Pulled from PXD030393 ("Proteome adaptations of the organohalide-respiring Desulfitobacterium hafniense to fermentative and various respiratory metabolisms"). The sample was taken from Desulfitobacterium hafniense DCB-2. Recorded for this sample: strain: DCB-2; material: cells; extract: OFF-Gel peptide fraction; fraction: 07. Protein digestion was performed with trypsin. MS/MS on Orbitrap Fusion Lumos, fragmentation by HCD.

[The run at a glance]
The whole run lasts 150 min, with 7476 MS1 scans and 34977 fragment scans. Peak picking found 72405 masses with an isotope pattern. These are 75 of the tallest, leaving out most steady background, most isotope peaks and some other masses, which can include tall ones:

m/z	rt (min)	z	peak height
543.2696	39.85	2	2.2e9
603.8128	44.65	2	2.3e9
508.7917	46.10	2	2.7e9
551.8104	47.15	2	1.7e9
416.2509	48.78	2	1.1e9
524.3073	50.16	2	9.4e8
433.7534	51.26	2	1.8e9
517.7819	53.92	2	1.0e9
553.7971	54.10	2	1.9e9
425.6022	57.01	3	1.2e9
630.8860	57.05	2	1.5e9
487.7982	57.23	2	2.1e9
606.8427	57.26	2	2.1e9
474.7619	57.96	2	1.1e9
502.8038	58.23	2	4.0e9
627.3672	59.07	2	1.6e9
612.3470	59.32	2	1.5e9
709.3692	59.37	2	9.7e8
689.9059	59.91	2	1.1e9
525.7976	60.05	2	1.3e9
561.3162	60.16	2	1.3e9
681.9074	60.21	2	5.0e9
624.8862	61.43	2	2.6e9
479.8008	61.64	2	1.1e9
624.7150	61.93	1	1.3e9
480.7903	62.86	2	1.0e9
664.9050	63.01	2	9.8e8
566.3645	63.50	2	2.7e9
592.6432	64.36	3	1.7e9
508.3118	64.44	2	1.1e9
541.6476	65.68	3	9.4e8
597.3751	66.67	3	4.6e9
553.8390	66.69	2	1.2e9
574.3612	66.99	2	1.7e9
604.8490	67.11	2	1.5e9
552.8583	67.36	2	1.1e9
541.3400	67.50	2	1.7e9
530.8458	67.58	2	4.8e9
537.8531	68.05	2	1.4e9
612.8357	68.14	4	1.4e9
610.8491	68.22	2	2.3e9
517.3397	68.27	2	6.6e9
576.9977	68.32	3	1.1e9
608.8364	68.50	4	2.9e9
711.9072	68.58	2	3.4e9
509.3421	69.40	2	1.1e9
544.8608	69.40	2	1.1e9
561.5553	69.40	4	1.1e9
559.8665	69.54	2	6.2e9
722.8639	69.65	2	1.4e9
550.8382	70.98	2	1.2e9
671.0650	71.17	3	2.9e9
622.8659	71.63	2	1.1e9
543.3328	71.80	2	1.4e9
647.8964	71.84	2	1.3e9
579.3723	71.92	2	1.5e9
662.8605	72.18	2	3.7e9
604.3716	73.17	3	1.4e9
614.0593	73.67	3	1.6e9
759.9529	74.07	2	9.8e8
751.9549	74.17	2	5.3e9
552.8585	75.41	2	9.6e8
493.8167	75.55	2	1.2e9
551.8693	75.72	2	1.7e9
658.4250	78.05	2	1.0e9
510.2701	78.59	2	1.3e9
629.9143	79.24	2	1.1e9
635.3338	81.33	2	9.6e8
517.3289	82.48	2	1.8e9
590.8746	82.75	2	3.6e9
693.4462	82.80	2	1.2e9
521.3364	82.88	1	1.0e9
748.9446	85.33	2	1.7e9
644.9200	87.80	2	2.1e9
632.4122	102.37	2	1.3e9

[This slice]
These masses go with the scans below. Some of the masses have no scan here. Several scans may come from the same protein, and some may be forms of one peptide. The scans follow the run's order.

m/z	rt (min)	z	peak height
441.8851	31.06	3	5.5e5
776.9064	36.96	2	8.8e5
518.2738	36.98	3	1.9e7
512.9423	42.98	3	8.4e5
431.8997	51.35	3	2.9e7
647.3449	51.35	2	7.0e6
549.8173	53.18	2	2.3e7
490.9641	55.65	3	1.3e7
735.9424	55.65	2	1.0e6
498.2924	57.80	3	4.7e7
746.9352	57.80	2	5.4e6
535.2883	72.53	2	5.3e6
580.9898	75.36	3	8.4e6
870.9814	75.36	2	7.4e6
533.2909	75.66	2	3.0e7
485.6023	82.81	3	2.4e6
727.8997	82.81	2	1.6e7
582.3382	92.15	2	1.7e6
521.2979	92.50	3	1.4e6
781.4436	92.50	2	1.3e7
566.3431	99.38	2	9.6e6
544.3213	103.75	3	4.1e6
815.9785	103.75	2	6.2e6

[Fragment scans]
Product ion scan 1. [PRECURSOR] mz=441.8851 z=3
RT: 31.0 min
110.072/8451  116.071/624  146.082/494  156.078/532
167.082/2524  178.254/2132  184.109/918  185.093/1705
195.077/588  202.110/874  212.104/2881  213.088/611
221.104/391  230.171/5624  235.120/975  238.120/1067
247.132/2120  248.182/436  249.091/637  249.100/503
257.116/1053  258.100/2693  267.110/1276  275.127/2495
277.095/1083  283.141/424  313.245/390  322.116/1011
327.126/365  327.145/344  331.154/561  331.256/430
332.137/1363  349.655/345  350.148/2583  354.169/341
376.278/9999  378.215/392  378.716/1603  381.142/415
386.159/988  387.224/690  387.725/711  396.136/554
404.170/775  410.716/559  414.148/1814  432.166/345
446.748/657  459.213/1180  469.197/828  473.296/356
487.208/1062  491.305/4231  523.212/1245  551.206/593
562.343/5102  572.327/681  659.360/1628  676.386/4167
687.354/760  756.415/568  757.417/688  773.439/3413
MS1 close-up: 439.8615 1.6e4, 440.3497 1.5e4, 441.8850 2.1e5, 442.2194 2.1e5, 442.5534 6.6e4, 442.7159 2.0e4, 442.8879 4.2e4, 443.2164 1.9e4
Peak assignments:
110.072,imm(H)
184.109,int. PN-CO
212.104,int. PN
213.088,b2-CH4SO
230.171,whole tag
235.120,int. HP
247.132,int. HH-CO
249.091,a2
249.100,int. EH-H2O
267.110,int. EH
275.127,int. HH
283.141,int. PNA
350.148,b3-CH4SO
376.278,y1
378.215,y5-H2O++
386.159,int. EHH-H2O
387.224,y5++
396.136,b3-H2O
404.170,int. EHH
414.148,b3
446.748,y6-H2O++
473.296,y2-H2O
487.208,b4-CH4SO
491.305,y2
523.212,a4
551.206,b4
562.343,y3
659.360,y4-NH3
676.386,y4
756.415,y5-NH3
773.439,y5
Proposed sequence: M[+15.9949]EHHPNADK[+229.1629]
Estimated probability: 90%
Other possibilities: MEH[+15.9949]HPNADK[+229.1629] 10%
The site of the modification is ambiguous.

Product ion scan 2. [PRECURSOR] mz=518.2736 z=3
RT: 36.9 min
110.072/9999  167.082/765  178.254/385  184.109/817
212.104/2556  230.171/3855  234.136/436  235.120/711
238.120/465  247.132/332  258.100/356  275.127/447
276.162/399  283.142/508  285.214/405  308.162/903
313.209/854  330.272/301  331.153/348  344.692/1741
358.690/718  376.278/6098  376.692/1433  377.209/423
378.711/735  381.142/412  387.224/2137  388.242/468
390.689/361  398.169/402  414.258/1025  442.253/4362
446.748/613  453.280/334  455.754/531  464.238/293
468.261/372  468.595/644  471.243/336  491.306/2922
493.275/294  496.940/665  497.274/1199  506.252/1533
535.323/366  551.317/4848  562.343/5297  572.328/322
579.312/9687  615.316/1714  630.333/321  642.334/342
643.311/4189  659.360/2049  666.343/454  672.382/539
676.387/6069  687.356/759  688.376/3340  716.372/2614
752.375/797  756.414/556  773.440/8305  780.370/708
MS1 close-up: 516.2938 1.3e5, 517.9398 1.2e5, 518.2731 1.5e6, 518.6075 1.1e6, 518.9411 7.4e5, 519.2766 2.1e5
Compared with scan 1, the neutral mass is about 229.17 Da heavier. Recurring here: that scan's y1, y2, y3, y4, y5 and y5++. Moved by the same mass: that scan's b3 to 643.311, b4 to 780.370.
Peak assignments:
110.072,imm(H)
184.109,int. PN-CO
212.104,int. PN
230.171,whole tag
235.120,int. HP
247.132,int. HH-CO
275.127,int. HH
283.142,int. PNA
376.278,y1
377.209,b1
378.711,y5-NH3++
387.224,y5++
390.689,b4++
398.169,int. PNAD
442.253,b2-CH4SO
446.748,y6-H2O++
455.754,y6++
491.306,y2
496.940,precursor-CH4SO+++
497.274,precursor-CH4SO+++ 13C
506.252,b2
562.343,y3
579.312,b3-CH4SO
615.316,a3
643.311,b3
659.360,y4-NH3
676.387,y4
716.372,b4-CH4SO
752.375,a4
756.414,y5-NH3
773.440,y5
780.370,b4
Proposed sequence: [+229.1629]-M[+15.9949]EHHPNADK[+229.1629]
Estimated probability: 99%

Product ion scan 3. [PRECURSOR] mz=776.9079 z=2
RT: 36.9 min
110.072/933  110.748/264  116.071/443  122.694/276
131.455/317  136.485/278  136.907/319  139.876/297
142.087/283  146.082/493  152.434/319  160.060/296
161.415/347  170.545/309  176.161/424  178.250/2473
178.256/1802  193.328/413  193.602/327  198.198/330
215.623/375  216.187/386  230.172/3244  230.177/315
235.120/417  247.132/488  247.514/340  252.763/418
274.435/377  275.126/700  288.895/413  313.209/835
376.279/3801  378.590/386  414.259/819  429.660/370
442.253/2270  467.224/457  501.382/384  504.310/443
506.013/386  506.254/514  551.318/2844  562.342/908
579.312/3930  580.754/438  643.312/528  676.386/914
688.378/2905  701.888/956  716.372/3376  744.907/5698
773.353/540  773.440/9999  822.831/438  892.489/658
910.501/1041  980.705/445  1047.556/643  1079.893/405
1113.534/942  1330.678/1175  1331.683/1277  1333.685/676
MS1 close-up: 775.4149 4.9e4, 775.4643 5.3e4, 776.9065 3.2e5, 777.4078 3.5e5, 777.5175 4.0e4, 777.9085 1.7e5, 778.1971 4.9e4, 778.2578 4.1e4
Same neutral mass as scan 2, at another charge and at about the same time. The peaks in common include scan 2's b2, b3, y1, y3, y4 and y5.
Peak assignments:
110.072,imm(H)
230.172,whole tag
376.279,y1
442.253,b2-CH4SO
506.254,b2
562.342,y3
579.312,b3-CH4SO
580.754,b8-NH3++
643.312,b3
676.386,y4
716.372,b4-CH4SO
744.907,precursor-CH4SO++
773.440,y5
892.489,y6-H2O
910.501,y6
1047.556,y7
1113.534,b8-CH4SO
Proposed sequence: [+229.1629]-M[+15.9949]EHHPNADK[+229.1629]
Estimated probability: 98%

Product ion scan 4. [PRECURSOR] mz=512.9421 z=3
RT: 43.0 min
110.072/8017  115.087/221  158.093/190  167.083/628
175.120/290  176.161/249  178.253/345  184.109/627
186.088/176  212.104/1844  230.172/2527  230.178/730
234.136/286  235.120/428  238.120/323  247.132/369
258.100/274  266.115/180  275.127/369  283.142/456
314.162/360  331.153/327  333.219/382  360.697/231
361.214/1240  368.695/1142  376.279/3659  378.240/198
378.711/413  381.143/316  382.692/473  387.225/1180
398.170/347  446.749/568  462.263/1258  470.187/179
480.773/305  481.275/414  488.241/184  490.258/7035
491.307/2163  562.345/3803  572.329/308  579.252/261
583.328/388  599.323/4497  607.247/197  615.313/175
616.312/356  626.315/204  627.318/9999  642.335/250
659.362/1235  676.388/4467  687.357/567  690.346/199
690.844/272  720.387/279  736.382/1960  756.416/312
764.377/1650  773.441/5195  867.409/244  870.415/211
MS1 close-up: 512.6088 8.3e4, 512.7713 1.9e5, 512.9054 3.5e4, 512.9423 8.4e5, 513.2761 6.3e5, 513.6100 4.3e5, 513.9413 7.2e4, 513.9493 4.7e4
Compared with scan 2, this peptide measures about 15.99 Da lighter. Shared peaks include that scan's y1, y2, y3, y4, y5 and y5++. Shifted by that mass, divided by the ion's charge: scan 2's b1 to 361.214, b2 to 490.258, b3 to 627.318, b4 to 764.377, b4++ to 382.692.
Peak assignments:
110.072,imm(H)
158.093,int. NA-CO
184.109,int. PN-CO
186.088,int. NA
212.104,int. PN
230.172,whole tag
235.120,int. HP
247.132,int. HH-CO
275.127,int. HH
283.142,int. PNA
314.162,b3++
333.219,a1
361.214,b1
376.279,y1
378.711,y5-NH3++
382.692,b4++
387.225,y5++
398.170,int. PNAD
446.749,y6-H2O++
462.263,a2
488.241,b6++
490.258,b2
491.307,y2
562.345,y3
599.323,a3
627.318,b3
659.362,y4-NH3
676.388,y4
736.382,a4
756.416,y5-NH3
764.377,b4
773.441,y5
Proposed sequence: [+229.1629]-MEHHPNADK[+229.1629]
Estimated probability: 99%

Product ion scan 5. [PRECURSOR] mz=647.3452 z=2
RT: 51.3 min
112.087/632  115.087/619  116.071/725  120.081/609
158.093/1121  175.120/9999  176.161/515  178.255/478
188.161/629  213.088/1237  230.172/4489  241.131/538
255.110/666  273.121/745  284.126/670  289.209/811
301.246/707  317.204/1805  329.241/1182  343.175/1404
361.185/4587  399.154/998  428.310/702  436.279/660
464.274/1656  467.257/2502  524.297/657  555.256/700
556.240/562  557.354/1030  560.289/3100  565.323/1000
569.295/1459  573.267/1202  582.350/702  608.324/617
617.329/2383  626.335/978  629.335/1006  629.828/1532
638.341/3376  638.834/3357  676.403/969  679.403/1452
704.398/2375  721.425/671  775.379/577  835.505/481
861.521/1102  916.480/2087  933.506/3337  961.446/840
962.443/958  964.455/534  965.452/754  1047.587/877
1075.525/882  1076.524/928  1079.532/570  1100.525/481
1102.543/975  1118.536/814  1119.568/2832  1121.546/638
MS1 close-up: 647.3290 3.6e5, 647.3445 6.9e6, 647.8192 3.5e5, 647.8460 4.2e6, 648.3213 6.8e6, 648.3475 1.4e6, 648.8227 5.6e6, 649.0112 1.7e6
Peak assignments:
112.087,imm(R-NH3)
120.081,imm(F)
158.093,y1-NH3
175.120,y1
213.088,int. PD
230.172,whole tag
273.121,y2-NH3
284.126,int. PDA
289.209,a1
317.204,b1
343.175,y3-H2O
361.185,y3
399.154,int. PDAD
436.279,a2
464.274,b2
467.257,b6++
555.256,y5-H2O
556.240,y5-NH3
560.289,b8++
565.323,b3
573.267,y5
638.341,precursor-H2O++
638.834,precursor-NH3++
704.398,b4-NH3
721.425,b4
916.480,b6-NH3
933.506,b6
1102.543,b8-NH3
1119.568,b8
Proposed sequence: [+229.1629]-SFTRPDADR
Estimated probability: 98%

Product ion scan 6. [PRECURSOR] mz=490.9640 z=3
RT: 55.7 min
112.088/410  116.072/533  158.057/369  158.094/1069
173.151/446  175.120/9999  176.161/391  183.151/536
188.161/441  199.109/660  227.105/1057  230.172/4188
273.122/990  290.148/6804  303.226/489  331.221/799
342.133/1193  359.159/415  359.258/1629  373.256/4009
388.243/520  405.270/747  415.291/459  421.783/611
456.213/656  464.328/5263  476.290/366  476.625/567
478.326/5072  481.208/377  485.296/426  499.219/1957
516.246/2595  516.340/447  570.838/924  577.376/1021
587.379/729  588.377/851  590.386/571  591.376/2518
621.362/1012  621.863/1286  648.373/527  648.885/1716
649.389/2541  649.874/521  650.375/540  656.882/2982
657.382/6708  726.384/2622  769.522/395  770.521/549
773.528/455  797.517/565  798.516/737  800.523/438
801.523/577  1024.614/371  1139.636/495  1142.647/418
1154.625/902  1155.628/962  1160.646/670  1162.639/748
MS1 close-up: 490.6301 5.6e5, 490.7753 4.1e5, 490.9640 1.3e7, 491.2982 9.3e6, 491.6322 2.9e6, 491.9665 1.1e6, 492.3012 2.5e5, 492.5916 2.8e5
Peak assignments:
112.088,imm(R-NH3)
158.094,y1-NH3
175.120,y1
199.109,int. PE-CO
227.105,int. PE
230.172,whole tag
273.122,y2-NH3
290.148,y2
303.226,a1
331.221,b1
342.133,int. PED
373.256,b3++
388.243,b2
415.291,int. GK[+229.1629]
421.783,b4++
478.326,b5++
499.219,y4-NH3
516.246,y4
570.838,y8++
591.376,b7++
648.885,b8++
649.389,b8++ 13C
726.384,y6
Proposed sequence: [+229.1629]-TGK[+229.1629]PIPEDR
Estimated probability: 99%

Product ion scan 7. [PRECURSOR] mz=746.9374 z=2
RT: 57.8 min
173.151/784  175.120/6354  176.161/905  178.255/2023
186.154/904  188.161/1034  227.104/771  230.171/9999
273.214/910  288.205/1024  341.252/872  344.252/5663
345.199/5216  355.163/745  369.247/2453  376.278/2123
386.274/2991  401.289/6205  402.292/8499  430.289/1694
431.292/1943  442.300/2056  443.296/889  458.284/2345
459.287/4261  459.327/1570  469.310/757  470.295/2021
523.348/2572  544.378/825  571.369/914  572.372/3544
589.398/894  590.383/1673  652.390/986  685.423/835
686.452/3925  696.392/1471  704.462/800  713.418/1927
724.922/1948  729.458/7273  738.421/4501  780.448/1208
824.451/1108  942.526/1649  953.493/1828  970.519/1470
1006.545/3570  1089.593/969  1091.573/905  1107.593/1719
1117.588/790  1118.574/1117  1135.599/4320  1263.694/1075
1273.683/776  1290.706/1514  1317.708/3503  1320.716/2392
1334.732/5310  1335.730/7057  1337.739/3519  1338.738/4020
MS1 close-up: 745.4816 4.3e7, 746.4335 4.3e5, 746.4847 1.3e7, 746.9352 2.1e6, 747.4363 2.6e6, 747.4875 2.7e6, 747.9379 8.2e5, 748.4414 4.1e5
Peak assignments:
230.171,whole tag
355.163,int. PEQ
376.278,y1
386.274,b1
459.327,a2
469.310,b2-H2O
470.295,b2-NH3
523.348,y2
652.390,y3
685.423,a4
696.392,b4-NH3
713.418,b4
738.421,precursor-NH3++
780.448,y4
824.451,b5-NH3
942.526,a6
953.493,b6-NH3
970.519,b6
1006.545,y6
1089.593,y7-H2O
1107.593,y7
1117.588,b7
Proposed sequence: [+229.1629]-RTPEQEFK[+229.1629]
Estimated probability: 99%

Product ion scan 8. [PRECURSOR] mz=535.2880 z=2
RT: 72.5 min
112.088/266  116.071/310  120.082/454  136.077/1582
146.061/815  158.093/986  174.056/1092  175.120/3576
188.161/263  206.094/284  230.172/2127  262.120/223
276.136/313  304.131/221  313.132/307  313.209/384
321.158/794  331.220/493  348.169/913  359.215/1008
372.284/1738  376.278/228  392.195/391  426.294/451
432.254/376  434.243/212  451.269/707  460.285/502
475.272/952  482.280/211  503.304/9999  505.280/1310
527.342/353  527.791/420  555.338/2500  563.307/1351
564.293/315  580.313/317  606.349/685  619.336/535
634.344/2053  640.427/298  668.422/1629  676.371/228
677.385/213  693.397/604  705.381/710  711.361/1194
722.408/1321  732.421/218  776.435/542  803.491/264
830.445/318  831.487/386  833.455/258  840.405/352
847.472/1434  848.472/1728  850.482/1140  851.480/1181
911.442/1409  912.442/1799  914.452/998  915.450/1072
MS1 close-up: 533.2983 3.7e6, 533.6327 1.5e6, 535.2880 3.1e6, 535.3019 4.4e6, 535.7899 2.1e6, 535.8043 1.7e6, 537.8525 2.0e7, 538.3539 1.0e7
Peak assignments:
112.088,imm(R-NH3)
120.082,imm(F)
158.093,y1-NH3
175.120,y1
230.172,whole tag
276.136,int. FGA
331.220,a1
348.169,y2-NH3
359.215,b1
563.307,b3
564.293,y5
606.349,a4
634.344,b4
677.385,a5
705.381,b5
711.361,y6
Proposed sequence: [+229.1629]-EFGAAW[+3.9949]R
Estimated probability: 90%

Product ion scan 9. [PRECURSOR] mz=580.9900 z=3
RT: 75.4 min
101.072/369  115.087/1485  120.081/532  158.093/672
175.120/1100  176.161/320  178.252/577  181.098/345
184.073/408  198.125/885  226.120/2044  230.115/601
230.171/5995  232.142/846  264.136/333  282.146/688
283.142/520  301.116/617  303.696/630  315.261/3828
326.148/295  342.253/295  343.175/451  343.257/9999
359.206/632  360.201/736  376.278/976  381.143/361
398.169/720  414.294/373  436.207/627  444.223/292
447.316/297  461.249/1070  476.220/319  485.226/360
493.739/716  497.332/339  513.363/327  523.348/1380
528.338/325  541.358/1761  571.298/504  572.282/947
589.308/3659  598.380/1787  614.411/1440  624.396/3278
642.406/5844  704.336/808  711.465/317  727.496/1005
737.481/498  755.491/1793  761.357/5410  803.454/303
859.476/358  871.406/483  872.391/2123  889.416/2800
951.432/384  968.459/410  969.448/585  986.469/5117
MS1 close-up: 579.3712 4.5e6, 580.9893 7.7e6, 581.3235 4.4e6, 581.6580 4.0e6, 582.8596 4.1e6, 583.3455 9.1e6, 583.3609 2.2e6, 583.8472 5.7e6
Peak assignments:
101.072,imm(Q)
158.093,y1-NH3
175.120,y1
198.125,int. PQ-CO
226.120,int. PQ
230.115,int. QT
230.171,whole tag
232.142,y2
283.142,int. PQG
301.116,int. QGD
315.261,a1
343.175,y3-NH3
343.257,b1
360.201,y3
398.169,int. PQGD
436.207,y8-H2O++
444.223,y4-NH3
461.249,y4
485.226,y9-NH3++
493.739,y9++
513.363,a3
523.348,b3-H2O
541.358,b3
571.298,y5-H2O
572.282,y5-NH3
589.308,y5
614.411,a4
624.396,b4-H2O
642.406,b4
704.336,y6
727.496,a5
737.481,b5-H2O
755.491,b5
761.357,y7
871.406,y8-H2O
872.391,y8-NH3
889.416,y8
968.459,y9-H2O
969.448,y9-NH3
986.469,y9
Proposed sequence: [+229.1629]-IPTTLPQGDQTQGR
Estimated probability: 99%

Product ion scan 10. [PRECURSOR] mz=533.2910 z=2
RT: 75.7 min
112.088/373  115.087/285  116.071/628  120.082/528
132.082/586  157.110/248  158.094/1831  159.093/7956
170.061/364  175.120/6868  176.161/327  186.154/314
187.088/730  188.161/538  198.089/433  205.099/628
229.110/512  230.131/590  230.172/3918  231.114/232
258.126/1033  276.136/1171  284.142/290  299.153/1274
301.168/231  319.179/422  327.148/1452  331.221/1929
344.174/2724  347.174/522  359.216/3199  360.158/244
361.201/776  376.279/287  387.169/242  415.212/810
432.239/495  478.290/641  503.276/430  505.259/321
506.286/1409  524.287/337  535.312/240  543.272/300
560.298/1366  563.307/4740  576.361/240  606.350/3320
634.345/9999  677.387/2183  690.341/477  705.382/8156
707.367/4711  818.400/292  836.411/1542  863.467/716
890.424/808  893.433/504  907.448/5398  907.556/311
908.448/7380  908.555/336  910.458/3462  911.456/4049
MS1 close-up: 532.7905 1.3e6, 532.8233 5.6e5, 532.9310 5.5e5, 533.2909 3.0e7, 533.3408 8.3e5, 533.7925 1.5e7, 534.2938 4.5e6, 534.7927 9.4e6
Relative to scan 8, the neutral mass is about 3.99 Da lighter. Shared peaks include scan 8's b1, b3, b4, b5 and y1. Moved by the same mass: scan 8's y5 to 560.298, y6 to 707.367.
Peak assignments:
112.088,imm(R-NH3)
120.082,imm(F)
157.110,y1-H2O
158.094,y1-NH3
159.093,imm(W)
175.120,y1
205.099,int. FG
230.131,int. AW-CO
230.172,whole tag
258.126,int. AW
276.136,int. FGA
331.221,a1
344.174,y2-NH3
347.174,int. FGAA
359.216,b1
361.201,y2
415.212,y3-NH3
432.239,y3
478.290,a2
503.276,y4
506.286,b2
524.287,precursor-H2O++
535.312,a3
543.272,y5-NH3
560.298,y5
563.307,b3
606.350,a4
634.345,b4
677.387,a5
690.341,y6-NH3
705.382,b5
707.367,y6
Proposed sequence: [+229.1629]-EFGAAWR
Estimated probability: 99%

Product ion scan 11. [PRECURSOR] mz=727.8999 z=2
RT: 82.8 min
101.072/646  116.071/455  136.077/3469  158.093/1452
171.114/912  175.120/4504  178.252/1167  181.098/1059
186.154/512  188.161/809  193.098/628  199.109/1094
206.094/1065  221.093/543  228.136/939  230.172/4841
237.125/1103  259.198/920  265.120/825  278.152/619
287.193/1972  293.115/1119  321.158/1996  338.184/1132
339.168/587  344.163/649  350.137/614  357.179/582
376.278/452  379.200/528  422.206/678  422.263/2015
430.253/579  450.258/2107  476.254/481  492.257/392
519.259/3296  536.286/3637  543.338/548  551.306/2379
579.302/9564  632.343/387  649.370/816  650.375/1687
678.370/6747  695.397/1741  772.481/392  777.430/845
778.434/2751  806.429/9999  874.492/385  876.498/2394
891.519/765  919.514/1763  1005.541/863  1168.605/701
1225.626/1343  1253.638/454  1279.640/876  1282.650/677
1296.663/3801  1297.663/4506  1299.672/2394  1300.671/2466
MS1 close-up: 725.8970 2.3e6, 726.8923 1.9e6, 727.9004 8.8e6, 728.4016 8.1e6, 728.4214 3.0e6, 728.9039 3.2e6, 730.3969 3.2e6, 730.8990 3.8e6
Peak assignments:
101.072,imm(Q)
136.077,imm(Y)
158.093,y1-NH3
171.114,int. PT-CO
175.120,y1
181.098,int. PT-H2O
199.109,int. PT
228.136,int. VQ
230.172,whole tag
237.125,int. TY-CO
259.198,a1
265.120,int. TY
287.193,b1
293.115,int. YE
321.158,y2-NH3
338.184,y2
339.168,int. EVQ-H2O
357.179,int. EVQ
422.206,y3-NH3
422.263,a2
450.258,b2
519.259,y4-NH3
536.286,y4
551.306,a3
579.302,b3
632.343,y5-NH3
649.370,y5
650.375,a4
678.370,b4
777.430,y6
778.434,a5
806.429,b5
876.498,y7
891.519,a6
919.514,b6
1005.541,y8
1168.605,y9
Proposed sequence: [+229.1629]-GYEVQIPTYR
Estimated probability: 99%

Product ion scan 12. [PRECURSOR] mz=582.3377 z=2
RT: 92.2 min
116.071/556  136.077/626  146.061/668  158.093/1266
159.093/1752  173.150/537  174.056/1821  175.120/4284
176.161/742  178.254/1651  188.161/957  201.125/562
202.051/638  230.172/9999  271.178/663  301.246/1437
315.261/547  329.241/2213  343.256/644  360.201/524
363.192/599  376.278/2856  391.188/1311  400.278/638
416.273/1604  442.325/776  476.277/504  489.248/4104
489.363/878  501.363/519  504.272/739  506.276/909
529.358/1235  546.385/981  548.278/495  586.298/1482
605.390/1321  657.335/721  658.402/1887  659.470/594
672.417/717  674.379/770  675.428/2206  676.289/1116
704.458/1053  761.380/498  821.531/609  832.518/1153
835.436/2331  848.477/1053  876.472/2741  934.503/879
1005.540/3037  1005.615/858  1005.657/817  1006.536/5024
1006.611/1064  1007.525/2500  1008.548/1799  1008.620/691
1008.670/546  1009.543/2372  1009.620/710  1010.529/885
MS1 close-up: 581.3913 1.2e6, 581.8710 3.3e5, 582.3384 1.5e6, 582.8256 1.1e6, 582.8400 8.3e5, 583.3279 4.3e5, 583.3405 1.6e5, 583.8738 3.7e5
Peak assignments:
158.093,y1-NH3
159.093,imm(W)
175.120,y1
230.172,whole tag
271.178,y2-NH3
301.246,a1
329.241,b1
416.273,b2
489.248,y3-NH3
501.363,a3
506.276,y3
529.358,b3
658.402,b4
835.436,y6
848.477,a5
876.472,b5
Proposed sequence: [+229.1629]-VSLEW[+31.9898]LR
Estimated probability: 90%

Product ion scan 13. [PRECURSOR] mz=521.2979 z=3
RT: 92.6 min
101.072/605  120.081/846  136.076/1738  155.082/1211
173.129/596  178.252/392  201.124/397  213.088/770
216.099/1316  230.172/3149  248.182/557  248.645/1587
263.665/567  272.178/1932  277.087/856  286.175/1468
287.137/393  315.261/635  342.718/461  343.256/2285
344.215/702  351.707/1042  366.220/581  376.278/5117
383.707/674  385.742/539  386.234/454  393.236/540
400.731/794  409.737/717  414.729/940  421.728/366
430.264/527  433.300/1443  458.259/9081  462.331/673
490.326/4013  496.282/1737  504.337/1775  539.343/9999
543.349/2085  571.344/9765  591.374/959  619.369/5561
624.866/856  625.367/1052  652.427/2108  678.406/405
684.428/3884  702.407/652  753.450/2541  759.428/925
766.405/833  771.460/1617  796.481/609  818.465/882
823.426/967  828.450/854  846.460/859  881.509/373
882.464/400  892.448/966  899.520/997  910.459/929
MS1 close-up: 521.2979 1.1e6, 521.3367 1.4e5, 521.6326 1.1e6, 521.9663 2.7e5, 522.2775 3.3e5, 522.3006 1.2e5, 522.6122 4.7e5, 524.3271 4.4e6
Peak assignments:
120.081,imm(F)
136.076,imm(Y)
230.172,whole tag
315.261,a1
343.256,b1
376.278,y1
462.331,a2
490.326,b2
539.343,y2
591.374,a3
619.369,b3
652.427,y3
702.407,b4-CH4SO
759.428,b5-CH4SO
766.405,b4
796.481,y5
823.426,b5
846.460,b6-CH4SO
882.464,a6
892.448,b6-H2O
910.459,b6
Proposed sequence: [+229.1629]-LFEM[+15.9949]GSIYK[+229.1629]
Estimated probability: 99%

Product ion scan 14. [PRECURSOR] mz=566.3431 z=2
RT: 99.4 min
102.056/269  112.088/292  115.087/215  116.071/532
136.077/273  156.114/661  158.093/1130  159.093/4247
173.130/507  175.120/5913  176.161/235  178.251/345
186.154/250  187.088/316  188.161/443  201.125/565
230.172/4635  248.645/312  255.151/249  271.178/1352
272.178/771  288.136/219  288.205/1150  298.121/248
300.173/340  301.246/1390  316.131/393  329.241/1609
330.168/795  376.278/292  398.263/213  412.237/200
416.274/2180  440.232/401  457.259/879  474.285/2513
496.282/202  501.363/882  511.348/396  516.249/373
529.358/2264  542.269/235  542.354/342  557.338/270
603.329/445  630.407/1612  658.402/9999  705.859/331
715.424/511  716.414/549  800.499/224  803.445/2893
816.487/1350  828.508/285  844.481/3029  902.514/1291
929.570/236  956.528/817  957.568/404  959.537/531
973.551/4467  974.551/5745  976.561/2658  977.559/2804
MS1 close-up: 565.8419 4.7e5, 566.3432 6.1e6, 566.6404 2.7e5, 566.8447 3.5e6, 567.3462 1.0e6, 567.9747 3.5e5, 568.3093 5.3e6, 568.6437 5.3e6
Compared with scan 12, the neutral mass is about 31.99 Da lighter. Shared peaks include scan 12's b1, b2, b3, b4 and y1. Shifted by that mass: that scan's b5 to 844.481, y3 to 474.285, y6 to 803.445.
Peak assignments:
102.056,imm(E)
112.088,imm(R-NH3)
158.093,y1-NH3
159.093,imm(W)
173.130,int. SL-CO
175.120,y1
201.125,int. SL
230.172,whole tag
271.178,y2-NH3
272.178,int. WL-CO
288.136,int. EW-CO
288.205,y2
298.121,int. EW-H2O
300.173,int. WL
301.246,a1
316.131,int. EW
329.241,b1
330.168,int. SLE
398.263,b2-H2O
416.274,b2
457.259,y3-NH3
474.285,y3
501.363,a3
511.348,b3-H2O
516.249,int. SLEW
529.358,b3
557.338,precursor-H2O++
603.329,y4
630.407,a4
658.402,b4
716.414,y5
803.445,y6
816.487,a5
844.481,b5
929.570,a6
957.568,b6
Proposed sequence: [+229.1629]-VSLEWLR
Estimated probability: 99%

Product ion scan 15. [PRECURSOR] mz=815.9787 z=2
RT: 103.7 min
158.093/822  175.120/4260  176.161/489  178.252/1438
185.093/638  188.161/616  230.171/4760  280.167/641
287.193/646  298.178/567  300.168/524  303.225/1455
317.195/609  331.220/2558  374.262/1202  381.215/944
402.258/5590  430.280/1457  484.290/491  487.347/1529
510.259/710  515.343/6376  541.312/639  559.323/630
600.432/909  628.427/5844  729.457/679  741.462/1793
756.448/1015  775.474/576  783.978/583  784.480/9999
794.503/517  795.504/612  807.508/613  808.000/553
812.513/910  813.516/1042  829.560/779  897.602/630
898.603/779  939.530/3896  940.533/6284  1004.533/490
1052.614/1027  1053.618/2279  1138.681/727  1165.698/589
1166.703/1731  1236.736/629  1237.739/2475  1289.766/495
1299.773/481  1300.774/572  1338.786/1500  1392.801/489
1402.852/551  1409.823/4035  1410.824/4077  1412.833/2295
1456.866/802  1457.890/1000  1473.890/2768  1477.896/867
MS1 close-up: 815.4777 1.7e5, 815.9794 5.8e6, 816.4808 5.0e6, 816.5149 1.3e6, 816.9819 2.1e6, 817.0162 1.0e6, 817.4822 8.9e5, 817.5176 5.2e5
Peak assignments:
158.093,y1-NH3
175.120,y1
230.171,whole tag
280.167,int. LPS-H2O
298.178,int. LPS
300.168,y3-NH3
303.225,a1
317.195,y3
331.220,b1
374.262,a2
402.258,b2
430.280,y4
487.347,a3
515.343,b3
541.312,y5-H2O
559.323,y5
600.432,a4
628.427,b4
783.978,precursor-CH4SO++
794.503,b6-H2O
812.513,b6
939.530,y9-CH4SO
1052.614,y10-CH4SO
1165.698,y11-CH4SO
1236.736,y12-CH4SO
Proposed sequence: [+229.1629]-TALLPSIM[+15.9949]EIAAR
Estimated probability: 99%

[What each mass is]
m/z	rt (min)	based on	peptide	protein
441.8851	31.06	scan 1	M[+15.9949]EHHPNADK[+229.1629] (site uncertain)	pheT
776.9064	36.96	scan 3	[+229.1629]-M[+15.9949]EHHPNADK[+229.1629]	pheT
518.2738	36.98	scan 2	[+229.1629]-M[+15.9949]EHHPNADK[+229.1629]	pheT
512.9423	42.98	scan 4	[+229.1629]-MEHHPNADK[+229.1629]	pheT
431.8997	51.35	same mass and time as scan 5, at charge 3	[+229.1629]-SFTRPDADR	pheT
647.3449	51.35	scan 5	[+229.1629]-SFTRPDADR	pheT
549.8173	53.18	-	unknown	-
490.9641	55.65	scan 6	[+229.1629]-TGK[+229.1629]PIPEDR	pheT
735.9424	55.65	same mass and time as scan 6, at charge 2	[+229.1629]-TGK[+229.1629]PIPEDR	pheT
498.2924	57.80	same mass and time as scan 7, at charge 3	[+229.1629]-RTPEQEFK[+229.1629]	pheT
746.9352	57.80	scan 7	[+229.1629]-RTPEQEFK[+229.1629]	pheT
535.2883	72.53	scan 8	[+229.1629]-EFGAAW[+3.9949]R	pheT
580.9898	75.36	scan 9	[+229.1629]-IPTTLPQGDQTQGR	pheT
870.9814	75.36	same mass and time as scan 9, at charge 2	[+229.1629]-IPTTLPQGDQTQGR	pheT
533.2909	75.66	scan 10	[+229.1629]-EFGAAWR	pheT
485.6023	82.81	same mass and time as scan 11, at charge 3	[+229.1629]-GYEVQIPTYR	pheT
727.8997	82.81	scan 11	[+229.1629]-GYEVQIPTYR	pheT
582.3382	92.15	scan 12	[+229.1629]-VSLEW[+31.9898]LR	pheT
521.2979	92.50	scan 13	[+229.1629]-LFEM[+15.9949]GSIYK[+229.1629]	pheT
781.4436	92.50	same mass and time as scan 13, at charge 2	[+229.1629]-LFEM[+15.9949]GSIYK[+229.1629]	pheT
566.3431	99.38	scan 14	[+229.1629]-VSLEWLR	pheT
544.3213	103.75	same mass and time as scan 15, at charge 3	[+229.1629]-TALLPSIM[+15.9949]EIAAR	pheT
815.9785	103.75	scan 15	[+229.1629]-TALLPSIM[+15.9949]EIAAR	pheT

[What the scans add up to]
- Scans 1, 2, 3, 4, 5, 6, 7, 8, 9, 10, 11, 12, 13, 14 and 15: 10 peptides of Phenylalanine--tRNA ligase beta subunit (pheT, B8G0L9). These scans cover residues 3-9, 53-61, 449-458, 480-501, 520-528, 552-564, 575-583, 751-759 and 794-800 of its 801 residues.